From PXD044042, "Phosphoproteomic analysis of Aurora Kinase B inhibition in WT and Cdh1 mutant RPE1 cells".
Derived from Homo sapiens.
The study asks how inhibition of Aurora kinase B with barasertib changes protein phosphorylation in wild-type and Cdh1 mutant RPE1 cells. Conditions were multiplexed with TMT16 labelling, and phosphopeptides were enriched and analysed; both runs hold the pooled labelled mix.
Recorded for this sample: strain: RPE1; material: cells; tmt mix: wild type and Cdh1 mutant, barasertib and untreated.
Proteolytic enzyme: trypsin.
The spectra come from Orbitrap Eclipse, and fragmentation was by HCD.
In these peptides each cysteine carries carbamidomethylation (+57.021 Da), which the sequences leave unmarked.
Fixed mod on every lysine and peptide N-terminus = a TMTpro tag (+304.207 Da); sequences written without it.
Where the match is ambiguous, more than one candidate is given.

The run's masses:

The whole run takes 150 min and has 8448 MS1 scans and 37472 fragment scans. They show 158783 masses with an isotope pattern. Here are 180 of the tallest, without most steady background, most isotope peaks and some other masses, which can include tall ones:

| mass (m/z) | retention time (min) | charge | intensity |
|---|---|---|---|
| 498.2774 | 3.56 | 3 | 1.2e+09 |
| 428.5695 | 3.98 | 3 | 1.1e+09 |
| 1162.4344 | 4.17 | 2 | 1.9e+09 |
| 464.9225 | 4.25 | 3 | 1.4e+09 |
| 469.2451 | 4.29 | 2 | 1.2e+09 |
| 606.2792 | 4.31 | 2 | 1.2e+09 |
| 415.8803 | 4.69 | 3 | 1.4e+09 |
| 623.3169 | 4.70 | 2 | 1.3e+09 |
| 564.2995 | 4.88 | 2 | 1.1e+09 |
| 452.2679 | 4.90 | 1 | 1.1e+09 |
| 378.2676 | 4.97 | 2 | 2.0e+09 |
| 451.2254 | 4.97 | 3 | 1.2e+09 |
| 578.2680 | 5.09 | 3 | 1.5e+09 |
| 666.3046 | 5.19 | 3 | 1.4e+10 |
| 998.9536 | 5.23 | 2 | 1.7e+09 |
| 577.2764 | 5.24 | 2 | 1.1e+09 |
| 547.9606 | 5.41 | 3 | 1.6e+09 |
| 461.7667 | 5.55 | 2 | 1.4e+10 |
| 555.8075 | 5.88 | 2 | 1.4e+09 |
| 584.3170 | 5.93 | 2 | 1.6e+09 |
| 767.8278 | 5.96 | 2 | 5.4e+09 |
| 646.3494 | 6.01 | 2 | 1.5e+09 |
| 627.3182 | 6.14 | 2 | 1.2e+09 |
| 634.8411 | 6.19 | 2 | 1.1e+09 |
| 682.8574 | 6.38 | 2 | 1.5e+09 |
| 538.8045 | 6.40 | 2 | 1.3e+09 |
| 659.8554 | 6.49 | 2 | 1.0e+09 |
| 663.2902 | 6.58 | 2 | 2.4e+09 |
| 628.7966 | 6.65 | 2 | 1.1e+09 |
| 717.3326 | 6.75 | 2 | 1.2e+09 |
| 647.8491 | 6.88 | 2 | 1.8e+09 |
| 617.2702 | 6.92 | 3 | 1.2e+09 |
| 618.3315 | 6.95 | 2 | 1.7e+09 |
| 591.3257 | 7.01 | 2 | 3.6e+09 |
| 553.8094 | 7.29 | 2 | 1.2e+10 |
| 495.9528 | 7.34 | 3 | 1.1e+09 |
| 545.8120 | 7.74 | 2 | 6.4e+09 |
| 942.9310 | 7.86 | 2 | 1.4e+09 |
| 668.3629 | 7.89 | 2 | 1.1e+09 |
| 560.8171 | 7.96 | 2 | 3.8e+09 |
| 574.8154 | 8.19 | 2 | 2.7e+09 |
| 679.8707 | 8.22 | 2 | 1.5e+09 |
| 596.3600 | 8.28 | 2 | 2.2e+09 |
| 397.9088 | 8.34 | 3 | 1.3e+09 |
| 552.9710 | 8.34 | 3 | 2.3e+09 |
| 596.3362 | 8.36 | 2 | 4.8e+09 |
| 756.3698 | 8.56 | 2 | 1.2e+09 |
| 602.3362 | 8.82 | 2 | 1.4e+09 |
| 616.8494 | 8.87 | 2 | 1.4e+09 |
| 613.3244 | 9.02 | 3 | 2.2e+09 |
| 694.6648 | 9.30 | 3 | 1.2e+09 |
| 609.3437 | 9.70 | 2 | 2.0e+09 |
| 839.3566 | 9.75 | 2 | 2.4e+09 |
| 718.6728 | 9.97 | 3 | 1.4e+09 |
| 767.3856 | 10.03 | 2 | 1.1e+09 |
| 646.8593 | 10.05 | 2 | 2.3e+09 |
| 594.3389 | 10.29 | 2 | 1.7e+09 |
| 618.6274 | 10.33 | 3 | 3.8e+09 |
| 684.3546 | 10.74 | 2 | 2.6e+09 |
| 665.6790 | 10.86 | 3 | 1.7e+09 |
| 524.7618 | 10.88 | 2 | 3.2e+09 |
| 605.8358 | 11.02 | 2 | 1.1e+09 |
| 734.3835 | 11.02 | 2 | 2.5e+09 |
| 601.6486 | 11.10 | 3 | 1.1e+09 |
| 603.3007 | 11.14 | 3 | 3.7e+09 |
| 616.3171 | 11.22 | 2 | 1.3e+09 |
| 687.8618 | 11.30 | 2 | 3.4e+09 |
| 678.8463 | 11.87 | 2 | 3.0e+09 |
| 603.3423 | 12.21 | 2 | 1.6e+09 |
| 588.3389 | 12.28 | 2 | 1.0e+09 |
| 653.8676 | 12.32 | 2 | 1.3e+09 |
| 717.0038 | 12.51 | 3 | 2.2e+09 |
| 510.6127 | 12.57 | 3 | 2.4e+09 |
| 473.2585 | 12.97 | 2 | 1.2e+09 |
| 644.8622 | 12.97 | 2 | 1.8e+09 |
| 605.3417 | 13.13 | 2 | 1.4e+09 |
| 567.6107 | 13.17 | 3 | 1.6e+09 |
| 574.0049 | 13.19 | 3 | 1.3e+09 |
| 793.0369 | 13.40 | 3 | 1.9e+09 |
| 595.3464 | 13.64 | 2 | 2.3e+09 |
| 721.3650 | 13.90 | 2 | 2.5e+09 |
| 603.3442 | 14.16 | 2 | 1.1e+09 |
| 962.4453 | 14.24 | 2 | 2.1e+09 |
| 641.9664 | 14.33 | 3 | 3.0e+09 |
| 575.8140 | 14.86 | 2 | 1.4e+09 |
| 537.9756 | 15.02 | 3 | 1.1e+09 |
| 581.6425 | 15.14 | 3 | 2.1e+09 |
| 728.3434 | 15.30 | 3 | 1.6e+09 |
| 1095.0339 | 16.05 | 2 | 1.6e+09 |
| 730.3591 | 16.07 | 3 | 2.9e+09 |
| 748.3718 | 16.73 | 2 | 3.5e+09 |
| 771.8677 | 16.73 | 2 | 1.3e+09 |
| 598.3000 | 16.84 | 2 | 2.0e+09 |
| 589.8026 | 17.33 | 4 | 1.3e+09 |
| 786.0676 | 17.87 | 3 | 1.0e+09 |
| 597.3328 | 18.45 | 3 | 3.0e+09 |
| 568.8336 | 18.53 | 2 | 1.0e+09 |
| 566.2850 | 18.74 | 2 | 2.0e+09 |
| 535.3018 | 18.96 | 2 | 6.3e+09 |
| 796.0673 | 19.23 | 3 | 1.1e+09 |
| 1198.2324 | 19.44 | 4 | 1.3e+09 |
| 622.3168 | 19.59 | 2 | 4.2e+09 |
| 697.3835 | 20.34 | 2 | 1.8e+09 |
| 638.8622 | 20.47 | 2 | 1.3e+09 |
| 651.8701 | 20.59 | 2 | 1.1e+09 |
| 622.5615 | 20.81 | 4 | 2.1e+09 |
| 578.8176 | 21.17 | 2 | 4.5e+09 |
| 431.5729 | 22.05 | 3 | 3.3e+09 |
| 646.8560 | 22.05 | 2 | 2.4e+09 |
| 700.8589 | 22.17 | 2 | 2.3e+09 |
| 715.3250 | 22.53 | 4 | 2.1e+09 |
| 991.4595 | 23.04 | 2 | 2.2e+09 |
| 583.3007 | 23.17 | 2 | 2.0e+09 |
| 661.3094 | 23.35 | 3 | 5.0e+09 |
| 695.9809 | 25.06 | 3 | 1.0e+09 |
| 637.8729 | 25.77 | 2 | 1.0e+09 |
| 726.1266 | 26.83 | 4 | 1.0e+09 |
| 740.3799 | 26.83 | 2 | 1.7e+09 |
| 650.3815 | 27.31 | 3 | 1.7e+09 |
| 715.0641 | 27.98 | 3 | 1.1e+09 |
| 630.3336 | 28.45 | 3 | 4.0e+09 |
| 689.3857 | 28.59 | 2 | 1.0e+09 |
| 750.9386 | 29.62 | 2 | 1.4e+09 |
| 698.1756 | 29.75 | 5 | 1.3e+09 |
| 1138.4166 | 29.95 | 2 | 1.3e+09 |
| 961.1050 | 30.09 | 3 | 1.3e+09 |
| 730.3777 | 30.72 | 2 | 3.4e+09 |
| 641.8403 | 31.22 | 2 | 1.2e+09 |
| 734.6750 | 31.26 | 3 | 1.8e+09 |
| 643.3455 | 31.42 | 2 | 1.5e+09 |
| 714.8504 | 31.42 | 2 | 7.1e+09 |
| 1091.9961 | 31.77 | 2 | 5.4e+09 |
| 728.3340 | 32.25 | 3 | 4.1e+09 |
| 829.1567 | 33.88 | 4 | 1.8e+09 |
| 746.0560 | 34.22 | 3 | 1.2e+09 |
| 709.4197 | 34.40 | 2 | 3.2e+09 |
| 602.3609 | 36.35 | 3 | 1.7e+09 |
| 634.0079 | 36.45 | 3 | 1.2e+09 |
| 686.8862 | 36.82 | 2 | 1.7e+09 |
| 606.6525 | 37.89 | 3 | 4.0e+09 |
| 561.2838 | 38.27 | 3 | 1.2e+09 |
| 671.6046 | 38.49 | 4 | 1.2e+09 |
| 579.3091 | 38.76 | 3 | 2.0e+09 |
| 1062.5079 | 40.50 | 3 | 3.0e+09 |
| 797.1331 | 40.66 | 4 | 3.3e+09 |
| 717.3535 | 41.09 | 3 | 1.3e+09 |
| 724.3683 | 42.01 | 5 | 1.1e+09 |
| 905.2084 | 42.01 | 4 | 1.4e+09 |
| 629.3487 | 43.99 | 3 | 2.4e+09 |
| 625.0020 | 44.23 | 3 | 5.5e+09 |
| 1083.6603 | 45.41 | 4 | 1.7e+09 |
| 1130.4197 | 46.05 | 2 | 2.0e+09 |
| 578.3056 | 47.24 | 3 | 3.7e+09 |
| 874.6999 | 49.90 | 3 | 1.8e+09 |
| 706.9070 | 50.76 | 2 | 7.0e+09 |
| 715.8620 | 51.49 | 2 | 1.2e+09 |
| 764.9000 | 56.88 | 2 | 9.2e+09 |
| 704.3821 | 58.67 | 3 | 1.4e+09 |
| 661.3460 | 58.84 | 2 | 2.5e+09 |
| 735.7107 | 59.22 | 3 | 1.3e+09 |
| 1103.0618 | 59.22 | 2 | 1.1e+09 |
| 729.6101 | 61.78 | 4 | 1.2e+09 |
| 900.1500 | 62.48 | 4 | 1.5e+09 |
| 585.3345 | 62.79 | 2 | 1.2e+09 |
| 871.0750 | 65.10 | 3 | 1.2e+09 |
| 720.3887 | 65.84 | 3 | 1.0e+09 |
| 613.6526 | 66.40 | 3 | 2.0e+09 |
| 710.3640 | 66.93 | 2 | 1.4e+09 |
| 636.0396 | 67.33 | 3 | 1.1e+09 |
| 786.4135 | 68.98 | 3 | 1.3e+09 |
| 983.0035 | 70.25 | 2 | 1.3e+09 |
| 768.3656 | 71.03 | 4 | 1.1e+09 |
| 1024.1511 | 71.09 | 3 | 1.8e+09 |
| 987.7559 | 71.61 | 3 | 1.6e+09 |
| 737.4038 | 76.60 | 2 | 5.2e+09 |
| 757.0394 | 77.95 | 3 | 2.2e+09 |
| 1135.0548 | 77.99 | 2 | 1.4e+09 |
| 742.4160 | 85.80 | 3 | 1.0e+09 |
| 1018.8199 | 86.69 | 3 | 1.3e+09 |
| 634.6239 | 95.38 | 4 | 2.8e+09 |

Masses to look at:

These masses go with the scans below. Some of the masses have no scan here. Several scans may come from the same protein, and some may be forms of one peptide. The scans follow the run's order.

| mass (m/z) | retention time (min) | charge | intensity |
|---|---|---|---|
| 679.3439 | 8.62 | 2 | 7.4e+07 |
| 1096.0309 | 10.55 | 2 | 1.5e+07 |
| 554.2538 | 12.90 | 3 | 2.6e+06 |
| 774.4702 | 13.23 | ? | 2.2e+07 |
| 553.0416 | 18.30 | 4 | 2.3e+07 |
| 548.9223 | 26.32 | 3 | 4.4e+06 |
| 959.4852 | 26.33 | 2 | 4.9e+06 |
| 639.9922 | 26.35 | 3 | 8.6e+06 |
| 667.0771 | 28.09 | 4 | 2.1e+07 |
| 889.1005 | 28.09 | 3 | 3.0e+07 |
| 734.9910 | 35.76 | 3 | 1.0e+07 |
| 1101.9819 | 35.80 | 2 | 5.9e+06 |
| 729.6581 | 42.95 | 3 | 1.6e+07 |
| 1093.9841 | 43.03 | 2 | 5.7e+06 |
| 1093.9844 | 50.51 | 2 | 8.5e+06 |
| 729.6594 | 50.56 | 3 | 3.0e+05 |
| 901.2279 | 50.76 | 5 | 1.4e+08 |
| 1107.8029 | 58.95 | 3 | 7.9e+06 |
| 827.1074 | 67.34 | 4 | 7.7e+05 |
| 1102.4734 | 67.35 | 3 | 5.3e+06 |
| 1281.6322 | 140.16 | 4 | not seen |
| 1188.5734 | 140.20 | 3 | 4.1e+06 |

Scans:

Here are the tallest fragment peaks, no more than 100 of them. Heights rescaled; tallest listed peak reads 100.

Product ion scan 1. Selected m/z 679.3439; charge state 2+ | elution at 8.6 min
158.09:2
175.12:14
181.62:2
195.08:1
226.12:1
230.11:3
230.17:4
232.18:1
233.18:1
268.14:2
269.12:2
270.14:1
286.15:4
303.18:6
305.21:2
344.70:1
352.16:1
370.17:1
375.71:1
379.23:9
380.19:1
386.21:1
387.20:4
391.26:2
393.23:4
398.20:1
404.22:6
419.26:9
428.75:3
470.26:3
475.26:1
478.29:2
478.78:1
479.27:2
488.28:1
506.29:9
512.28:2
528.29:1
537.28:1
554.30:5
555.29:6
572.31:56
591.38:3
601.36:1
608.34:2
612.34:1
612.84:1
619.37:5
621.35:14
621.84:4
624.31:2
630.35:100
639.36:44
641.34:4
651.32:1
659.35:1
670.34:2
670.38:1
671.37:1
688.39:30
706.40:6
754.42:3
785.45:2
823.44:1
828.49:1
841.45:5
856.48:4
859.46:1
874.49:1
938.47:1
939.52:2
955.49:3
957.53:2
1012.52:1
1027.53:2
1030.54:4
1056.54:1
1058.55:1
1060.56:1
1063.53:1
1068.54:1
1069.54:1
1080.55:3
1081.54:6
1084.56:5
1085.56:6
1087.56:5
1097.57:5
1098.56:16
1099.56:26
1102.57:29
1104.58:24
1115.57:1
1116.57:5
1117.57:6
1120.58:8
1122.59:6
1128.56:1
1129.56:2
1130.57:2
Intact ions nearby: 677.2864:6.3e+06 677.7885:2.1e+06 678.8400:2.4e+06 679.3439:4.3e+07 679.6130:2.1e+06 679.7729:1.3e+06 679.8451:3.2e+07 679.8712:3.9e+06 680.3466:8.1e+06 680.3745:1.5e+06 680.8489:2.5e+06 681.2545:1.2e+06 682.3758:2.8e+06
Putative IDs:
1. NSLS[Phospho]PATQR - 0.99
From: Leiomodin-1 (LMOD1, P29536)
Peaks accounted for: 158.09 is y1-NH3, 175.12 is y1, 230.11 is int(TQ), 270.14 is int(PAT), 286.15 is y2-NH3, 303.18 is y2, 305.21 is intact tag, 386.21 is y3-H2O, 387.20 is y3-NH3, 391.26 is a1, 398.20 is int(PATQ), 404.22 is y3, 419.26 is b1, 475.26 is y4, 478.29 is a2, 488.28 is b2-H2O, 506.29 is b2, 554.30 is y5-H2O, 555.29 is y5-NH3, 572.31 is y5, 591.38 is a3, 601.36 is b3-H2O, 619.37 is b3, 630.35 is p-H3PO4^2, 641.34 is y6-H3PO4, 670.34 is p-H2O^2, 688.39 is b4-H3PO4, 754.42 is y7-H3PO4, 785.45 is b5-H3PO4, 841.45 is y8-H3PO4, 856.48 is b6-H3PO4, 957.53 is b7-H3PO4

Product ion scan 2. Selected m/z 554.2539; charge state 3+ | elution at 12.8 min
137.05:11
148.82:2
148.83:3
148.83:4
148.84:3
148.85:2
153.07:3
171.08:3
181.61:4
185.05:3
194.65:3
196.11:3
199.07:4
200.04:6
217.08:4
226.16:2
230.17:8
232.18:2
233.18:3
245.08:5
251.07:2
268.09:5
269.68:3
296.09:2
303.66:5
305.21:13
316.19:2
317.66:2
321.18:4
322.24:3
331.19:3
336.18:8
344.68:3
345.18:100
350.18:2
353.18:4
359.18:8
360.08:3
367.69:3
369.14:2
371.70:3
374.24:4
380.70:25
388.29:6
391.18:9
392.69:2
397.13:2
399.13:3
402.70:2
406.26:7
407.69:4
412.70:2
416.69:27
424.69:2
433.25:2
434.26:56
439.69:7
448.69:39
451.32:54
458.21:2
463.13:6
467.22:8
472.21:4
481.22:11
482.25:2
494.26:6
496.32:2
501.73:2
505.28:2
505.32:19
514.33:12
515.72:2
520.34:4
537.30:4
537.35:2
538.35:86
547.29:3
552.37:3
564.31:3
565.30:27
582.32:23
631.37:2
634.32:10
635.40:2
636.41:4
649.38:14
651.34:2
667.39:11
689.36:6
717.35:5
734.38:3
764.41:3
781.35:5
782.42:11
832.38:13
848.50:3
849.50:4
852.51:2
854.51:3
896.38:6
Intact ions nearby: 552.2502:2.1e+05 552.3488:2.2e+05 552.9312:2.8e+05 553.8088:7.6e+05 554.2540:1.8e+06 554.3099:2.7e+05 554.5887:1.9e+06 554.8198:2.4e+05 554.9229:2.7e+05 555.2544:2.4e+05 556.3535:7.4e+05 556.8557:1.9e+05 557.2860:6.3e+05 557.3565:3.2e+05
Putative IDs:
1. EMS[Phospho]M[Oxidation]DESK - 0.99
From: Leiomodin-1 (LMOD1, P29536)
Peaks accounted for: 226.16 is y1^2, 269.68 is y2^2, 305.21 is intact tag, 406.26 is a1, 434.26 is b1, 451.32 is y1, 520.34 is y2-H2O, 537.30 is a2, 538.35 is y2, 547.29 is b2-H2O, 565.30 is b2, 634.32 is b3-H3PO4, 649.38 is y3-H2O, 667.39 is y3, 764.41 is y4-H2O, 781.35 is b4-H3PO4, 782.42 is y4, 896.38 is b5-H3PO4

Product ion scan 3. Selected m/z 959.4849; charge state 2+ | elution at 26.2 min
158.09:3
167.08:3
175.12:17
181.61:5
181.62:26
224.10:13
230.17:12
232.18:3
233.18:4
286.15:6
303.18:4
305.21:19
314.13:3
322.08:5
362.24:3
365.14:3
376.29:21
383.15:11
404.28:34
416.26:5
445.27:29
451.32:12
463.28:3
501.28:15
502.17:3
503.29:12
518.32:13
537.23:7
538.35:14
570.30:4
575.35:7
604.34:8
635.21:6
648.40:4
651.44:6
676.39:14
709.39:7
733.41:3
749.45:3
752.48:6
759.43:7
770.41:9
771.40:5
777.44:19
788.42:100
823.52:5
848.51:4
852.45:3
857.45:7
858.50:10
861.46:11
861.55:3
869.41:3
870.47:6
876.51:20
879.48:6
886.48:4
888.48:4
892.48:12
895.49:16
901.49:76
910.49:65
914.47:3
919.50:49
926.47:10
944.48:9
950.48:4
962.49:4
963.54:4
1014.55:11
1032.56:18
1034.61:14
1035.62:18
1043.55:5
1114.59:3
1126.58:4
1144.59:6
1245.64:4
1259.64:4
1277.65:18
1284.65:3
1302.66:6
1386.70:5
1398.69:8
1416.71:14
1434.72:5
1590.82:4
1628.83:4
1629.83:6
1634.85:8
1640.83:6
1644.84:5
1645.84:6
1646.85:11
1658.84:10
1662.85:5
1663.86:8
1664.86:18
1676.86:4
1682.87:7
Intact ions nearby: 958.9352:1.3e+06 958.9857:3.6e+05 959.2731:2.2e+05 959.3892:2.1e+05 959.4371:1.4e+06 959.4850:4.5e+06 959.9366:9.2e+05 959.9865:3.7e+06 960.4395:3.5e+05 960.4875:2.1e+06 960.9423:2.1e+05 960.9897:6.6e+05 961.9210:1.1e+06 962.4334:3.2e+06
Putative IDs:
1. VNGTTVSS[Phospho]PSTSLQR - 0.99
From: Dystrophin (DMD, P11532)
Peaks accounted for: 158.09 is y1-NH3, 175.12 is y1, 286.15 is y2-NH3, 303.18 is y2, 305.21 is intact tag, 376.29 is a1, 404.28 is b1, 416.26 is y3, 503.29 is y4, 518.32 is b2, 575.35 is b3, 604.34 is y5, 648.40 is a4, 676.39 is b4, 749.45 is a5, 759.43 is b5-H2O, 770.41 is y7-H2O, 771.40 is y7-NH3, 777.44 is b5, 788.42 is y7, 848.51 is a6, 857.45 is y8-H3PO4, 858.50 is b6-H2O, 876.51 is b6, 910.49 is p-H3PO4^2, 944.48 is y9-H3PO4, 950.48 is p-H2O^2, 963.54 is b7, 1032.56 is b8-H3PO4, 1043.55 is y10-H3PO4, 1144.59 is y11-H3PO4, 1245.64 is y12-H3PO4, 1302.66 is y13-H3PO4, 1416.71 is y14-H3PO4

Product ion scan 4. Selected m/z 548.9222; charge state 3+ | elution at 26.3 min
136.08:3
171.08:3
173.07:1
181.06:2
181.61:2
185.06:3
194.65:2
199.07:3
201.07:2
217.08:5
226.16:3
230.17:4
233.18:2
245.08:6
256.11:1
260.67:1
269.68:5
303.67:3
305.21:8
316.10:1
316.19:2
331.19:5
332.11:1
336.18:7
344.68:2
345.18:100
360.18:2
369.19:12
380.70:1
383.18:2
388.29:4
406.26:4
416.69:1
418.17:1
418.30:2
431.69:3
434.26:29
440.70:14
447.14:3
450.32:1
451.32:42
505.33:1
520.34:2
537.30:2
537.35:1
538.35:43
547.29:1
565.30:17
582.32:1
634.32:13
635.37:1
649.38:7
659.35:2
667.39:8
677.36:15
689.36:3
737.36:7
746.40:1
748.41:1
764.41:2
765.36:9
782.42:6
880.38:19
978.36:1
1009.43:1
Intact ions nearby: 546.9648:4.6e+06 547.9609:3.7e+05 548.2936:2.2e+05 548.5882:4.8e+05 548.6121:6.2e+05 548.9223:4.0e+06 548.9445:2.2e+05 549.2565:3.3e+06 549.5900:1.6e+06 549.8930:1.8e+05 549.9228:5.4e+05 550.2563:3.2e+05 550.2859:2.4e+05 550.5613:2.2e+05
Relative to scan 2, this peptide measures about 16.00 Da lighter. Recurring here: scan 2's b1, b2, y1, y1^2, y2, y2^2, y3 and y4.
Putative IDs:
1. EMS[Phospho]MDESK - 0.99
From: Leiomodin-1 (LMOD1, P29536)
Peaks accounted for: 199.07 is int(ES-H2O), 217.08 is int(ES), 226.16 is y1^2, 245.08 is int(DE), 260.67 is y2-H2O^2, 269.68 is y2^2, 305.21 is intact tag, 332.11 is int(DES), 406.26 is a1, 434.26 is b1, 451.32 is y1, 520.34 is y2-H2O, 537.30 is a2, 538.35 is y2, 547.29 is b2-H2O, 565.30 is b2, 634.32 is b3-H3PO4, 649.38 is y3-H2O, 667.39 is y3, 764.41 is y4-H2O, 765.36 is b4-H3PO4, 782.42 is y4, 880.38 is b5-H3PO4, 978.36 is b5, 1009.43 is b6-H3PO4

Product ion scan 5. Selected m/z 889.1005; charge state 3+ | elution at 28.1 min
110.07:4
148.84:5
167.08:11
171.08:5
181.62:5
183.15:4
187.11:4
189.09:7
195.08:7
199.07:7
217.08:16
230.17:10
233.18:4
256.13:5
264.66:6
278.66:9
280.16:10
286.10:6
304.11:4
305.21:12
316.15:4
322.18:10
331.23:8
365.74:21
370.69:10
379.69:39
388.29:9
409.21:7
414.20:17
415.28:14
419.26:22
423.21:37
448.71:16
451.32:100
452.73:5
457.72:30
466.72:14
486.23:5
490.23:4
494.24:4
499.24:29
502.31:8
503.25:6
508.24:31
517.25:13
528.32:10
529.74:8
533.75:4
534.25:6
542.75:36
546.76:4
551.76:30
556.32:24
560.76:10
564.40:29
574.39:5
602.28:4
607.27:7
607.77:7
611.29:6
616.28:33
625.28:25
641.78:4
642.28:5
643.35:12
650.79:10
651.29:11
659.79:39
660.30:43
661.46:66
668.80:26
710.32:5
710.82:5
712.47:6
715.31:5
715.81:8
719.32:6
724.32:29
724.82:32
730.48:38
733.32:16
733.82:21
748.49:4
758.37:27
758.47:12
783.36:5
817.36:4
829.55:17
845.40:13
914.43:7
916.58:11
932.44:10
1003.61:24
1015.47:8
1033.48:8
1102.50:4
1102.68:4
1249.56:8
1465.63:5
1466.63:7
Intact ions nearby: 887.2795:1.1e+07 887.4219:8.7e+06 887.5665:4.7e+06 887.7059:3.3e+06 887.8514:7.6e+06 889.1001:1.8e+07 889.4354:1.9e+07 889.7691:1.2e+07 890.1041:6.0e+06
Putative IDs:
1. NHSDSSTSESEVSSVS[Phospho]PLK - 0.95
From: Serine/threonine-protein phosphatase 4 regulatory subunit 2 (PPP4R2, Q9NY27)
Peaks accounted for: 110.07 is immonium H, 171.08 is int(ST-H2O), 187.11 is int(VS), 189.09 is int(ST), 199.07 is int(SE-H2O), 217.08 is int(SE), 278.66 is b2^2, 286.10 is int(SES-H2O), 304.11 is int(SES), 305.21 is intact tag, 316.15 is int(SEV), 322.18 is b3^2, 331.23 is y3^2, 365.74 is y4-H3PO4^2, 370.69 is b4-H2O^2, 379.69 is b4^2, 414.20 is b5-H2O^2, 415.28 is y5-H3PO4^2, 419.26 is b1, 423.21 is b5^2, 451.32 is y1, 457.72 is b6-H2O^2, 466.72 is b6^2, 502.31 is y7-H3PO4^2, 508.24 is b7-H2O^2, 517.25 is b7^2, 528.32 is a2, 551.76 is b8-H2O^2, 556.32 is b2, 560.76 is b8^2, 564.40 is y2, 616.28 is b9-H2O^2, 625.28 is b9^2, 643.35 is b3, 659.79 is b10-H2O^2, 660.30 is b10-H2O^2 M+1, 661.46 is y3, 668.80 is b10^2, 724.32 is b11-H2O^2, 724.82 is b11-H2O^2 M+1, 730.48 is y4-H3PO4, 733.32 is b11^2, 733.82 is b11^2 M+1, 758.37 is b4, 817.36 is b13-H2O^2, 829.55 is y5-H3PO4, 845.40 is b5, 914.43 is b6-H2O, 916.58 is y6-H3PO4, 932.44 is b6, 1003.61 is y7-H3PO4, 1015.47 is b7-H2O, 1033.48 is b7, 1102.50 is b8-H2O, 1102.68 is y8-H3PO4, 1249.56 is b9, 1465.63 is b11, 1466.63 is b11 M+1

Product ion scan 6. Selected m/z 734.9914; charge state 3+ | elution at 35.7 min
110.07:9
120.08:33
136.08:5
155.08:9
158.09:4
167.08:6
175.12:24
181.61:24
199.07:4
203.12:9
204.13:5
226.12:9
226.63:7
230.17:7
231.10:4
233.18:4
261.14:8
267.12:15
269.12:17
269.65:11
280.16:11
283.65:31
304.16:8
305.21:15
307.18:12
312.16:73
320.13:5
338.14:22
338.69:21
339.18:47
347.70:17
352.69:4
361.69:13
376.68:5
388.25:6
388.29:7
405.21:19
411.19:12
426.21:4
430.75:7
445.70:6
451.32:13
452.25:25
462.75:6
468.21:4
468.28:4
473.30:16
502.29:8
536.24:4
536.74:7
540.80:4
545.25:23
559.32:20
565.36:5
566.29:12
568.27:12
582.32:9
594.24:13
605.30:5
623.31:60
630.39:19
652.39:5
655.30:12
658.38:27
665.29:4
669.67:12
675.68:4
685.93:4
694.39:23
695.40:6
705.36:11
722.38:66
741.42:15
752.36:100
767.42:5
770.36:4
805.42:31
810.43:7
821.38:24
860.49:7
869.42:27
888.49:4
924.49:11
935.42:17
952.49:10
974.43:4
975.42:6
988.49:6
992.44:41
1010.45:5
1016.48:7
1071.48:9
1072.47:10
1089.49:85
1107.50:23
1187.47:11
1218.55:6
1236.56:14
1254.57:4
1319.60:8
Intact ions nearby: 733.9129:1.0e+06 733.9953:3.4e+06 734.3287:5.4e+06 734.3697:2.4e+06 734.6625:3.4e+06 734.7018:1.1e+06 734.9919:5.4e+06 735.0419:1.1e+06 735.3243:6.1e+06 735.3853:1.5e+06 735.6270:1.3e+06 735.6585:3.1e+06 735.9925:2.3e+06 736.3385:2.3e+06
Putative IDs:
1. M[Oxidation]NGVM[Oxidation]FPGNS[Phospho]PSYTER - 0.99
From: Serine/threonine-protein phosphatase 4 regulatory subunit 2 (PPP4R2, Q9NY27)
Peaks accounted for: 120.08 is immonium F, 136.08 is immonium Y, 155.08 is int(PG), 158.09 is y1-NH3, 175.12 is y1, 231.10 is int(TE), 269.12 is int(PGN), 304.16 is y2, 305.21 is intact tag, 376.68 is y6^2, 405.21 is y3, 411.19 is y7-H3PO4^2, 452.25 is b1, 468.21 is y8-H3PO4^2, 502.29 is b2-CH4SO, 545.25 is y10-H3PO4^2, 559.32 is b3-CH4SO, 566.29 is b2, 568.27 is y4, 594.24 is y10^2, 605.30 is b3-H2O, 623.31 is b3, 655.30 is y5, 658.38 is b4-CH4SO, 694.39 is a4, 705.36 is b4-NH3, 722.38 is b4, 752.36 is y6, 805.42 is b5-CH4SO, 821.38 is y7-H3PO4, 869.42 is b5, 935.42 is y8-H3PO4, 952.49 is b6-CH4SO, 988.49 is a6, 992.44 is y9-H3PO4, 1016.48 is b6, 1089.49 is y10-H3PO4, 1187.47 is y10, 1236.56 is y11-H3PO4

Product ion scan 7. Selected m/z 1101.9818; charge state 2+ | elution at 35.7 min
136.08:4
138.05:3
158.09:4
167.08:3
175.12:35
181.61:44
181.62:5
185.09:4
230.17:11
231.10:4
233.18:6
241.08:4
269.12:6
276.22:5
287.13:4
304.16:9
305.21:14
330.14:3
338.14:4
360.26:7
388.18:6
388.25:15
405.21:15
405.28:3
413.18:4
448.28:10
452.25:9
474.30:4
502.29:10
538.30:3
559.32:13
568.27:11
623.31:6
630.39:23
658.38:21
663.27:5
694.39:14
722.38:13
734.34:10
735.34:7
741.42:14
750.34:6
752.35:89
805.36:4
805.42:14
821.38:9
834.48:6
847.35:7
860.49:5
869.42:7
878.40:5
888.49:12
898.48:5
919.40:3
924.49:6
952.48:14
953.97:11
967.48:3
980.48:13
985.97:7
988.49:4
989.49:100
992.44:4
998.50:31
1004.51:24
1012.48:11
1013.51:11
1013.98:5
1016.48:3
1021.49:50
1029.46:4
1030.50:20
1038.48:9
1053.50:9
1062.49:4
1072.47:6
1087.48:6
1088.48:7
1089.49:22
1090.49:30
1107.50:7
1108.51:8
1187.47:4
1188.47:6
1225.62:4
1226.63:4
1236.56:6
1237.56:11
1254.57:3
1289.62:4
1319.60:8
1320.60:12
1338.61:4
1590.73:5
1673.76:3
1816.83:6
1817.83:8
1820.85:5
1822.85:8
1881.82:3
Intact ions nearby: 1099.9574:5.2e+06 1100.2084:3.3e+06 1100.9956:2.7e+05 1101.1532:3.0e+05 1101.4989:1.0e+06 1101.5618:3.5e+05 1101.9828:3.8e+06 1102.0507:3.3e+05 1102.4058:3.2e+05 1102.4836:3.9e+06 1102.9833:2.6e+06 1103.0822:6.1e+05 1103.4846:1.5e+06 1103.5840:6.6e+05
Same neutral mass as scan 6, at another charge and at about the same time. The peaks in common include scan 6's b5, b6, y1, y2, y3, y4, y6 and y10.
Putative IDs:
1. M[Oxidation]NGVM[Oxidation]FPGNS[Phospho]PSYTER - 0.99
From: Serine/threonine-protein phosphatase 4 regulatory subunit 2 (PPP4R2, Q9NY27)
Peaks accounted for: 136.08 is immonium Y, 158.09 is y1-NH3, 175.12 is y1, 269.12 is int(PGN), 287.13 is y2-NH3, 304.16 is y2, 305.21 is intact tag, 388.18 is y3-NH3, 405.21 is y3, 452.25 is b1, 502.29 is b2-CH4SO, 538.30 is a2, 559.32 is b3-CH4SO, 568.27 is y4, 623.31 is b3, 658.38 is b4-CH4SO, 694.39 is a4, 722.38 is b4, 734.34 is y6-H2O, 735.34 is y6-NH3, 752.35 is y6, 805.42 is b5-CH4SO, 821.38 is y7-H3PO4, 869.42 is b5, 952.48 is b6-CH4SO, 988.49 is a6, 992.44 is y9-H3PO4, 1016.48 is b6, 1089.49 is y10-H3PO4, 1090.49 is y10-H3PO4 M+1, 1187.47 is y10, 1236.56 is y11-H3PO4

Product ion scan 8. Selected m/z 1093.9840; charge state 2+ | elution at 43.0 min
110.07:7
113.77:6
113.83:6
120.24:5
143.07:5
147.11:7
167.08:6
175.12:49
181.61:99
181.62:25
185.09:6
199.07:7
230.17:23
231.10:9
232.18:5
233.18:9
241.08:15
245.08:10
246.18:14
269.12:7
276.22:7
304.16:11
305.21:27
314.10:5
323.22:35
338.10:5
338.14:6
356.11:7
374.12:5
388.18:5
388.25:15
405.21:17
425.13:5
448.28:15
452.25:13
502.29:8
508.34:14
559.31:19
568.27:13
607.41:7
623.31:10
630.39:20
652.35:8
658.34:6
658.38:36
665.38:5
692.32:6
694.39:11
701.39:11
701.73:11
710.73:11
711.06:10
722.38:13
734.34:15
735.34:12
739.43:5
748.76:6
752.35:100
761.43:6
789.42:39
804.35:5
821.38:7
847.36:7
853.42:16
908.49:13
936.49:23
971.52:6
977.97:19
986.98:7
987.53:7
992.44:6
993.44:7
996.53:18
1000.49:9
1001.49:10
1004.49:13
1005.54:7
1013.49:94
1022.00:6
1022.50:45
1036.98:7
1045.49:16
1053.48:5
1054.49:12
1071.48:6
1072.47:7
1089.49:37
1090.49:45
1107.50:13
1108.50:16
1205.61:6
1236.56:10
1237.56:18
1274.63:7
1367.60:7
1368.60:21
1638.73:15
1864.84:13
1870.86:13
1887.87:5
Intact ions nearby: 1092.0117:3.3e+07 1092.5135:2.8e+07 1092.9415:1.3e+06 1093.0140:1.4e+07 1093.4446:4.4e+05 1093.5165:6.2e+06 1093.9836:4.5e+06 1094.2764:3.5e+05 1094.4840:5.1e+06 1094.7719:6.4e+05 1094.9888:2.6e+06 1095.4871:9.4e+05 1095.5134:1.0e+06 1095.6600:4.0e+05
Against scan 7, the neutral mass is about 16.00 Da lighter. Shared peaks include that scan's b1, b3, b4, y1, y2, y3, y4 and y6. Moved by the same mass: that scan's b5 to 853.42, b6 to 1000.49.
Putative IDs:
1. M[Oxidation]NGVMFPGNS[Phospho]PSYTER - 0.98
From: Serine/threonine-protein phosphatase 4 regulatory subunit 2 (PPP4R2, Q9NY27)
Peaks accounted for: 175.12 is y1, 269.12 is int(PGN), 304.16 is y2, 305.21 is intact tag, 388.18 is y3-NH3, 405.21 is y3, 452.25 is b1, 502.29 is b2-CH4SO, 559.31 is b3-CH4SO, 568.27 is y4, 623.31 is b3, 658.38 is b4-CH4SO, 694.39 is a4, 722.38 is b4, 734.34 is y6-H2O, 752.35 is y6, 789.42 is b5-CH4SO, 821.38 is y7-H3PO4, 853.42 is b5, 936.49 is b6-CH4SO, 992.44 is y9-H3PO4, 993.44 is y9-H3PO4 M+1, 1000.49 is b6, 1001.49 is b6 M+1, 1089.49 is y10-H3PO4, 1090.49 is y10-H3PO4 M+1, 1236.56 is y11-H3PO4, 1367.60 is y12-H3PO4

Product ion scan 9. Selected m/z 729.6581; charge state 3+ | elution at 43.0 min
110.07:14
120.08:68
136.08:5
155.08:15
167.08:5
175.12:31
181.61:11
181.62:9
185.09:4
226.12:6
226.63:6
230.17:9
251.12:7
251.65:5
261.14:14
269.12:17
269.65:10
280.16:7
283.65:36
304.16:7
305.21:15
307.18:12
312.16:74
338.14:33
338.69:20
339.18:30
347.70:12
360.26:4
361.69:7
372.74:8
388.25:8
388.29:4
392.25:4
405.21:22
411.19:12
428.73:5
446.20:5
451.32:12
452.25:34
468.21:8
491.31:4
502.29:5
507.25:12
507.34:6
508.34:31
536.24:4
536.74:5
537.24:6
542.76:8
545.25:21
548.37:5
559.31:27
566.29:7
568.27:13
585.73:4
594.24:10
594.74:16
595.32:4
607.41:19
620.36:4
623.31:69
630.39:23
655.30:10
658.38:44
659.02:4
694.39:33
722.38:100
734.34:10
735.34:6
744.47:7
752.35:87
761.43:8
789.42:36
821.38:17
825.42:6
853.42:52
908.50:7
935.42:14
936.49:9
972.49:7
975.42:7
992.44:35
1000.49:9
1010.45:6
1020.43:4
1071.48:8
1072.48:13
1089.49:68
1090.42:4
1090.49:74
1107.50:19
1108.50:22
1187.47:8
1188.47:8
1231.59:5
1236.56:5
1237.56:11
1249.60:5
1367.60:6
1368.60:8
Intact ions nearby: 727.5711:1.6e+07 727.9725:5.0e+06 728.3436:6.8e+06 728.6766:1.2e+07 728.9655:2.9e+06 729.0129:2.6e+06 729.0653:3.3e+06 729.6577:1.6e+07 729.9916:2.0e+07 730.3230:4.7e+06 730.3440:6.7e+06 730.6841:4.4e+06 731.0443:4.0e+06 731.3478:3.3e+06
Same neutral mass as scan 8, at another charge and at about the same time. Recurring here: that scan's b4, b5, b6, y1, y2, y3, y4 and y6.
Putative IDs:
1. M[Oxidation]NGVMFPGNS[Phospho]PSYTER - 0.99
From: Serine/threonine-protein phosphatase 4 regulatory subunit 2 (PPP4R2, Q9NY27)
Peaks accounted for: 120.08 is immonium F, 136.08 is immonium Y, 155.08 is int(PG), 167.08 is int(PS-H2O), 175.12 is y1, 185.09 is int(PS), 269.12 is int(PGN), 304.16 is y2, 305.21 is intact tag, 405.21 is y3, 411.19 is y7-H3PO4^2, 452.25 is b1, 468.21 is y8-H3PO4^2, 502.29 is b2-CH4SO, 545.25 is y10-H3PO4^2, 559.31 is b3-CH4SO, 566.29 is b2, 568.27 is y4, 585.73 is y10-NH3^2, 594.24 is y10^2, 595.32 is a3, 623.31 is b3, 655.30 is y5, 658.38 is b4-CH4SO, 694.39 is a4, 722.38 is b4, 734.34 is y6-H2O, 752.35 is y6, 789.42 is b5-CH4SO, 821.38 is y7-H3PO4, 825.42 is a5, 853.42 is b5, 935.42 is y8-H3PO4, 936.49 is b6-CH4SO, 972.49 is a6, 992.44 is y9-H3PO4, 1000.49 is b6, 1089.49 is y10-H3PO4, 1090.42 is y9, 1090.49 is y10-H3PO4 M+1, 1187.47 is y10, 1188.47 is y10 M+1, 1236.56 is y11-H3PO4, 1367.60 is y12-H3PO4, 1368.60 is y12-H3PO4 M+1

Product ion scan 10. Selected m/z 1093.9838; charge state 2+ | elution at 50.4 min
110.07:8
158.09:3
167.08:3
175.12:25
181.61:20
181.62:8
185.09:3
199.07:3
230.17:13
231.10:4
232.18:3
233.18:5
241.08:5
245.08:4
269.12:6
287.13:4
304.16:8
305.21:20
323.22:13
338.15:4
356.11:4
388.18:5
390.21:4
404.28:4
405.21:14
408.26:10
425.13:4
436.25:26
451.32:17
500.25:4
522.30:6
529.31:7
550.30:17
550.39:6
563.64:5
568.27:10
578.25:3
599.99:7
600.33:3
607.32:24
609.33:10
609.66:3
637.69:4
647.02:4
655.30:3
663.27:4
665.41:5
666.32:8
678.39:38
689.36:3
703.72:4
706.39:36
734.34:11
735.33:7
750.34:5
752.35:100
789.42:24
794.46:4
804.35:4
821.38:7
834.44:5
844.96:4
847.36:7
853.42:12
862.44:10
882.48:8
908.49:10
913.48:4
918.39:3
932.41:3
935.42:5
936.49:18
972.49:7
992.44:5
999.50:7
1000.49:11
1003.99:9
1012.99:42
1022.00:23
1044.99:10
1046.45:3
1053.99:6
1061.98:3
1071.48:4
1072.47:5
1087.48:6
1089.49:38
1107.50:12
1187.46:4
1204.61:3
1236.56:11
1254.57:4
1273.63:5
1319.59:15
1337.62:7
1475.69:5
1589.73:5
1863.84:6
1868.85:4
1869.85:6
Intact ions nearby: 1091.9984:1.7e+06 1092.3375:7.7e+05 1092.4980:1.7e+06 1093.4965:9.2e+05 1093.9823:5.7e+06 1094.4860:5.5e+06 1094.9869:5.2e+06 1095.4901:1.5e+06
Same precursor as scan 8, but 7 min later. A modification may sit on another residue here, which would move the fragments between the two sites. Shared peaks include that scan's b5, b6, y1, y2, y3, y4 and y6.
Putative IDs:
1. MNGVM[Oxidation]FPGNS[Phospho]PSYTER - 0.99
From: Serine/threonine-protein phosphatase 4 regulatory subunit 2 (PPP4R2, Q9NY27)
Peaks accounted for: 158.09 is y1-NH3, 167.08 is int(PS-H2O), 175.12 is y1, 185.09 is int(PS), 231.10 is int(TE), 269.12 is int(PGN), 287.13 is y2-NH3, 304.16 is y2, 305.21 is intact tag, 388.18 is y3-NH3, 405.21 is y3, 408.26 is a1, 436.25 is b1, 522.30 is a2, 550.30 is b2, 568.27 is y4, 578.25 is int(PSYTE), 607.32 is b3, 655.30 is y5, 678.39 is a4, 689.36 is b4-NH3, 706.39 is b4, 734.34 is y6-H2O, 735.33 is y6-NH3, 752.35 is y6, 789.42 is b5-CH4SO, 821.38 is y7-H3PO4, 853.42 is b5, 935.42 is y8-H3PO4, 936.49 is b6-CH4SO, 972.49 is a6, 992.44 is y9-H3PO4, 1000.49 is b6, 1044.99 is p-H3PO4^2, 1061.98 is p-CH4SO^2, 1089.49 is y10-H3PO4, 1187.46 is y10, 1204.61 is b9-CH4SO, 1236.56 is y11-H3PO4, 1337.62 is b10-H3PO4

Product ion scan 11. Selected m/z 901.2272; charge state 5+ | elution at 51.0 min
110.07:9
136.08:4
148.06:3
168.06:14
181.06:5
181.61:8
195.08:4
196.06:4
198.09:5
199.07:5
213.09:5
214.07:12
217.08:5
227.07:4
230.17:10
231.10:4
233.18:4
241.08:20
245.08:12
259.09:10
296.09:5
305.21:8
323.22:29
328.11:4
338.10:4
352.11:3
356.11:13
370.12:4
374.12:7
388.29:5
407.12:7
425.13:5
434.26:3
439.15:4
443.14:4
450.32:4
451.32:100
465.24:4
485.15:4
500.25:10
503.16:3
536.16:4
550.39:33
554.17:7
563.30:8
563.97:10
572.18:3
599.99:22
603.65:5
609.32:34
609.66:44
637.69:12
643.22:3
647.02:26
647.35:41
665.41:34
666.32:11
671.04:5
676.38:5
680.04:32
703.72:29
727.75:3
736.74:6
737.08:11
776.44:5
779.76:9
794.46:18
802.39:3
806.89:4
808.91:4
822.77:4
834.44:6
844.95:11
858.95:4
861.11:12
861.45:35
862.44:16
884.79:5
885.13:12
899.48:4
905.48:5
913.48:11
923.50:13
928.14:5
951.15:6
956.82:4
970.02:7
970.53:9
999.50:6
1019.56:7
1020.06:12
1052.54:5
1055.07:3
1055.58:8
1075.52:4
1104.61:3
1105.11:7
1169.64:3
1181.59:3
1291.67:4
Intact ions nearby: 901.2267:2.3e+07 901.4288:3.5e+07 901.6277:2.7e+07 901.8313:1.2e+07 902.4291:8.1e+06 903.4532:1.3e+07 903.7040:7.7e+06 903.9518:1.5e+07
Putative IDs: no peptide assigned

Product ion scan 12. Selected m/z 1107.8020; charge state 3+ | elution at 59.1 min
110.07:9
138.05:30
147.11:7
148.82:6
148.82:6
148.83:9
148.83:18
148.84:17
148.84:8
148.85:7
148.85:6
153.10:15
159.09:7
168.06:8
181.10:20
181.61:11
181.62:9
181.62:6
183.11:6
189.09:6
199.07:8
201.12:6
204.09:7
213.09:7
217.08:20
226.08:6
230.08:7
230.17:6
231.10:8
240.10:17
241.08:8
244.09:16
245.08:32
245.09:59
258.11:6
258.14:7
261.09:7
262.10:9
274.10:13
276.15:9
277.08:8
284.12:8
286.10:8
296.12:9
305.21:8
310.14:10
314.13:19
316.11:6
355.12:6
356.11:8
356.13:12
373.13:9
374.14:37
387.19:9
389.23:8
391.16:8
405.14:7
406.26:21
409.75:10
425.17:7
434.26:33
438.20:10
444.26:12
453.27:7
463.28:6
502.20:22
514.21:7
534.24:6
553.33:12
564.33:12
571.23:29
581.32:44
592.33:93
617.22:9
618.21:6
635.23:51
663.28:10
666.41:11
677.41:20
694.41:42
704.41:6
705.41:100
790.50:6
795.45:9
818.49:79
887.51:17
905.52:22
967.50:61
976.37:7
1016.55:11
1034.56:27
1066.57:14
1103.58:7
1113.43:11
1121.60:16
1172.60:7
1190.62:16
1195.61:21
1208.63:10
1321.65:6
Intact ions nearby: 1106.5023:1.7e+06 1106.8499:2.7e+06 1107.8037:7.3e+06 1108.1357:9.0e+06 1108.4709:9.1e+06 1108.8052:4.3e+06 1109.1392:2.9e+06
Putative IDs:
1. TGEILSESSMENDDEATEVTDEPM[Oxidation]EQD - 0.90
From: Serine/threonine-protein phosphatase 4 regulatory subunit 2 (PPP4R2, Q9NY27)
Peaks accounted for: 244.09 is y2-H2O, 245.08 is y2-NH3, 262.10 is y2, 305.21 is intact tag, 316.11 is int(DEA), 356.13 is int(EPM[Oxidation]-H2O), 373.13 is y3-H2O, 374.14 is int(EPM[Oxidation]), 405.14 is int(M[Oxidation]EQ), 406.26 is b1, 463.28 is b2, 502.20 is int(PM[Oxidation]EQ), 564.33 is a3, 571.23 is y5-CH4SO, 592.33 is b3, 617.22 is y5-H2O, 618.21 is y5-NH3, 635.23 is y5, 677.41 is a4, 705.41 is b4, 790.50 is a5, 818.49 is b5, 887.51 is b6-H2O, 905.52 is b6, 1016.55 is b7-H2O, 1034.56 is b7, 1103.58 is b8-H2O, 1121.60 is b8, 1190.62 is b9-H2O, 1208.63 is b9, 1321.65 is b10-H2O

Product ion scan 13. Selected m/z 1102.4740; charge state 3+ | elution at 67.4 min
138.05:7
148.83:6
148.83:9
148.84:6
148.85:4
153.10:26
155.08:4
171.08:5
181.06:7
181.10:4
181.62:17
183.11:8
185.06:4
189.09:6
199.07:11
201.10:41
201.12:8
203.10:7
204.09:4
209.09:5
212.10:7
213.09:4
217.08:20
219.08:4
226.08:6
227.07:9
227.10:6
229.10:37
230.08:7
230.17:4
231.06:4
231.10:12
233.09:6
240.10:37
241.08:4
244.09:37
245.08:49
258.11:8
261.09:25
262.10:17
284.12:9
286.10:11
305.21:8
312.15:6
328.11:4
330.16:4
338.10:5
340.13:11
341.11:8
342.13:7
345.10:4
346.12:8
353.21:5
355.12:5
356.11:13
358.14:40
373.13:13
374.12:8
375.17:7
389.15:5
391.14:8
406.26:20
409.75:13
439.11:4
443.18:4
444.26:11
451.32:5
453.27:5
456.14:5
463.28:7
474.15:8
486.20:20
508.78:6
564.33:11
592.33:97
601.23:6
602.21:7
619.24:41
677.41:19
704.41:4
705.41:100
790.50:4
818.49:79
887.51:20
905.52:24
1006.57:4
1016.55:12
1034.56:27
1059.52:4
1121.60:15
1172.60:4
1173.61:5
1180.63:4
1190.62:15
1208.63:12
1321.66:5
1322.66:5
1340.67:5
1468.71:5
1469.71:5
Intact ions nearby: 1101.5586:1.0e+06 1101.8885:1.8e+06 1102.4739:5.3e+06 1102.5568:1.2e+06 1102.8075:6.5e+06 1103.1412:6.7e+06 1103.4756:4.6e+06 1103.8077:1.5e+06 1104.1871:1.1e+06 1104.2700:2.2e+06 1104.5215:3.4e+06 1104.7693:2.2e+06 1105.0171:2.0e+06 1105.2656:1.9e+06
Compared with scan 12, this peptide measures about 15.98 Da lighter. The peaks in common include that scan's b3, b4, b5, b6, b7, b8, b9 and y2. Shifted by that mass: that scan's y5 to 619.24.
Putative IDs:
1. TGEILSESSMENDDEATEVTDEPMEQD - 0.99
From: Serine/threonine-protein phosphatase 4 regulatory subunit 2 (PPP4R2, Q9NY27)
Peaks accounted for: 183.11 is int(LS-H2O), 189.09 is int(SE-CO), 199.07 is int(SE-H2O), 201.10 is int(PM-CO), 201.12 is int(LS), 203.10 is int(TE-CO), 209.09 is int(EP-H2O), 213.09 is int(TE-H2O), 217.08 is int(SE), 219.08 is int(SM), 227.10 is int(EP), 229.10 is int(PM), 230.08 is int(ND), 231.06 is int(DD), 231.10 is int(TE), 233.09 is int(ME-CO), 240.10 is int(EQ-H2O), 244.09 is y2-H2O, 245.08 is y2-NH3, 258.11 is int(EQ), 261.09 is int(ME), 262.10 is y2, 305.21 is intact tag, 312.15 is int(LSE-H2O), 328.11 is int(TDE-H2O), 330.16 is int(LSE), 340.13 is int(EPM-H2O), 342.13 is int(DEP), 345.10 is int(NDD), 346.12 is int(TDE), 358.14 is int(EPM), 373.13 is y3-H2O, 374.12 is y3-NH3, 389.15 is int(MEQ), 391.14 is y3, 406.26 is b1, 443.18 is int(TDEP), 463.28 is b2, 474.15 is int(ENDD), 486.20 is int(PMEQ), 564.33 is a3, 592.33 is b3, 601.23 is y5-H2O, 602.21 is y5-NH3, 619.24 is y5, 677.41 is a4, 705.41 is b4, 790.50 is a5, 818.49 is b5, 887.51 is b6-H2O, 905.52 is b6, 1006.57 is a7, 1016.55 is b7-H2O, 1034.56 is b7, 1121.60 is b8, 1180.63 is a9, 1190.62 is b9-H2O, 1208.63 is b9, 1321.66 is b10-H2O, 1322.66 is b10-H2O M+1, 1468.71 is b11, 1469.71 is b11 M+1

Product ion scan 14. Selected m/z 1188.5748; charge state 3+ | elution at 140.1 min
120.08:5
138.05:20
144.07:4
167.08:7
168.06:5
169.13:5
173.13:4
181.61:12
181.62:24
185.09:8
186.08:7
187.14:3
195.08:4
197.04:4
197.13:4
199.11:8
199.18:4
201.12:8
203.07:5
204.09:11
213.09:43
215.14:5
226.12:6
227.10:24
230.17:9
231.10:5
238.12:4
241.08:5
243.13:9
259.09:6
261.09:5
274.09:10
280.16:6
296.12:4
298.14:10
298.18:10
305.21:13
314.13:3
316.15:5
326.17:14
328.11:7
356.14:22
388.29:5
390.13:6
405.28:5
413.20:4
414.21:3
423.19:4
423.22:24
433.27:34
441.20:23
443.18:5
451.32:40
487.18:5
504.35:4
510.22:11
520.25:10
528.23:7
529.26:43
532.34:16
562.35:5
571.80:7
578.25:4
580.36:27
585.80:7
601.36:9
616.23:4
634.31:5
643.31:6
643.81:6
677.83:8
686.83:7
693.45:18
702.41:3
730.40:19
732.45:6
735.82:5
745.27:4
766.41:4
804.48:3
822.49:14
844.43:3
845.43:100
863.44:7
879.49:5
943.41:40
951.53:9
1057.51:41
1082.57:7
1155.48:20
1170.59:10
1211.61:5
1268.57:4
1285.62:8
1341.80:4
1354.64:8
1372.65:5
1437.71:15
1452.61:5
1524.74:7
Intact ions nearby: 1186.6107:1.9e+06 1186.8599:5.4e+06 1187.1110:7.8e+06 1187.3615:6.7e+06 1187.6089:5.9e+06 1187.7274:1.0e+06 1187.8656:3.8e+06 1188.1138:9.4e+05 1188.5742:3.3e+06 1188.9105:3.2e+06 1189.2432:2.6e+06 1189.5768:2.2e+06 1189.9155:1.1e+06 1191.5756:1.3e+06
Putative IDs:
1. QVS[Phospho]EDPDIDSLLETLSPEEMEELEK - 0.99
From: Leiomodin-1 (LMOD1, P29536)
Peaks accounted for: 167.08 is int(SP-H2O), 173.13 is int(SL-CO), 185.09 is int(SP), 187.14 is int(TL-CO), 197.13 is int(TL-H2O), 199.11 is int(PE-CO), 201.12 is int(SL), 203.07 is int(DS), 213.09 is int(DP), 215.14 is int(TL), 227.10 is int(PE), 231.10 is int(ET), 241.08 is int(EE-H2O), 243.13 is int(LE), 259.09 is int(EE), 261.09 is int(EM), 280.16 is int(LSP-H2O), 296.12 is int(SPE-H2O), 298.14 is int(IDS-H2O), 298.18 is int(LSP), 305.21 is intact tag, 314.13 is int(SPE), 316.15 is int(IDS), 326.17 is int(PDI), 328.11 is int(DPD), 356.14 is int(PEE), 390.13 is int(EEM), 405.28 is a1, 433.27 is b1, 441.20 is int(DPDI), 443.18 is int(SPEE), 451.32 is y1, 487.18 is int(PEEM), 504.35 is a2, 528.23 is int(PDIDS), 532.34 is b2, 562.35 is y2-H2O, 580.36 is y2, 601.36 is b3-H3PO4, 616.23 is int(PEEME), 693.45 is y3, 730.40 is b4-H3PO4, 745.27 is int(PEEMEE), 804.48 is y4-H2O, 822.49 is y4, 845.43 is b5-H3PO4, 943.41 is b5, 951.53 is y5, 1057.51 is b7-H3PO4, 1082.57 is y6, 1155.48 is b7, 1170.59 is b8-H3PO4, 1211.61 is y7, 1268.57 is b8, 1285.62 is b9-H3PO4, 1372.65 is b10-H3PO4, 1437.71 is y9, 1452.61 is b10-H2O, 1524.74 is y10

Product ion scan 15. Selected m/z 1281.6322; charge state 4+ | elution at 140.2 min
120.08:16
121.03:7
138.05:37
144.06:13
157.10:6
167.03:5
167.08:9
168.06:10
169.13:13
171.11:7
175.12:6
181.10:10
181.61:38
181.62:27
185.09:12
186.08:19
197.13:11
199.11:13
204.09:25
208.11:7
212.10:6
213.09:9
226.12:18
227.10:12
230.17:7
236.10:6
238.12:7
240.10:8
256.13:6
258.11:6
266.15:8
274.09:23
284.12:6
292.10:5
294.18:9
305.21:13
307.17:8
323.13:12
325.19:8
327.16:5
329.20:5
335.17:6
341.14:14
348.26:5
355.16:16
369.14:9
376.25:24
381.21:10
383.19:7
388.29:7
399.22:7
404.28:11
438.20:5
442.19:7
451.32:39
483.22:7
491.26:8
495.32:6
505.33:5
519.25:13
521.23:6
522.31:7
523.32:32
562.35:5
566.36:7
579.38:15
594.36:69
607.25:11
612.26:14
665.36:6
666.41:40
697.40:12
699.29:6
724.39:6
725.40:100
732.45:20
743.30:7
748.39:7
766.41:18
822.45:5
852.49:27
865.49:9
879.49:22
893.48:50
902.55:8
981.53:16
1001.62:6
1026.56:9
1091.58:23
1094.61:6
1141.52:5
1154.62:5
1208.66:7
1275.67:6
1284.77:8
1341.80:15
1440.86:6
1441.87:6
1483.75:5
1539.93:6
Putative IDs: unknown

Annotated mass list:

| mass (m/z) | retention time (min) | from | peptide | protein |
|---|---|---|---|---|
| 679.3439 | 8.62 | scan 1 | NSLS[Phospho]PATQR | LMOD1 |
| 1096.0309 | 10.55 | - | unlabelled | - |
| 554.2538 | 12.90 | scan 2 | EMS[Phospho]M[Oxidation]DESK | LMOD1 |
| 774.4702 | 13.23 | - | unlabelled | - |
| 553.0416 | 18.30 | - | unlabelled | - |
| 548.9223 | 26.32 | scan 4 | EMS[Phospho]MDESK | LMOD1 |
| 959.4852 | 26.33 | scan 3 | VNGTTVSS[Phospho]PSTSLQR | DMD |
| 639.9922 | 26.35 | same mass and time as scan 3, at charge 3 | VNGTTVSS[Phospho]PSTSLQR | DMD |
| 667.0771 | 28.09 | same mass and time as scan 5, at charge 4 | NHSDSSTSESEVSSVS[Phospho]PLK | PPP4R2 |
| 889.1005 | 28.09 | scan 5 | NHSDSSTSESEVSSVS[Phospho]PLK | PPP4R2 |
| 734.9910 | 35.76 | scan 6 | M[Oxidation]NGVM[Oxidation]FPGNS[Phospho]PSYTER | PPP4R2 |
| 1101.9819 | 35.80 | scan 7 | M[Oxidation]NGVM[Oxidation]FPGNS[Phospho]PSYTER | PPP4R2 |
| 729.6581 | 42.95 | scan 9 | M[Oxidation]NGVMFPGNS[Phospho]PSYTER | PPP4R2 |
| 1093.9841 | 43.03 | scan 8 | M[Oxidation]NGVMFPGNS[Phospho]PSYTER | PPP4R2 |
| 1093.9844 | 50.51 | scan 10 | MNGVM[Oxidation]FPGNS[Phospho]PSYTER | PPP4R2 |
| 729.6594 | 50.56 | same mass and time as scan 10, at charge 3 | MNGVM[Oxidation]FPGNS[Phospho]PSYTER | PPP4R2 |
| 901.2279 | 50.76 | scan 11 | unlabelled | - |
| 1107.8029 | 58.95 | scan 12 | TGEILSESSMENDDEATEVTDEPM[Oxidation]EQD | PPP4R2 |
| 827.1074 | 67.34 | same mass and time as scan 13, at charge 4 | TGEILSESSMENDDEATEVTDEPMEQD | PPP4R2 |
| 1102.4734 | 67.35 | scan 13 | TGEILSESSMENDDEATEVTDEPMEQD | PPP4R2 |
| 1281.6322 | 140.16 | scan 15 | unlabelled | - |
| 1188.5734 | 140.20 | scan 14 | QVS[Phospho]EDPDIDSLLETLSPEEMEELEK | LMOD1 |

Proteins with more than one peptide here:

- Scans 1, 2, 4 and 14: 3 peptides of Leiomodin-1 (LMOD1, P29536). These scans cover residues 10-34, 83-90 and 552-560 of its 600 residues.
- Scans 5, 6, 7, 8, 9, 10, 12 and 13: 3 peptides of Serine/threonine-protein phosphatase 4 regulatory subunit 2 (PPP4R2, Q9NY27). These scans cover residues 150-165, 211-229 and 391-417 of its 417 residues.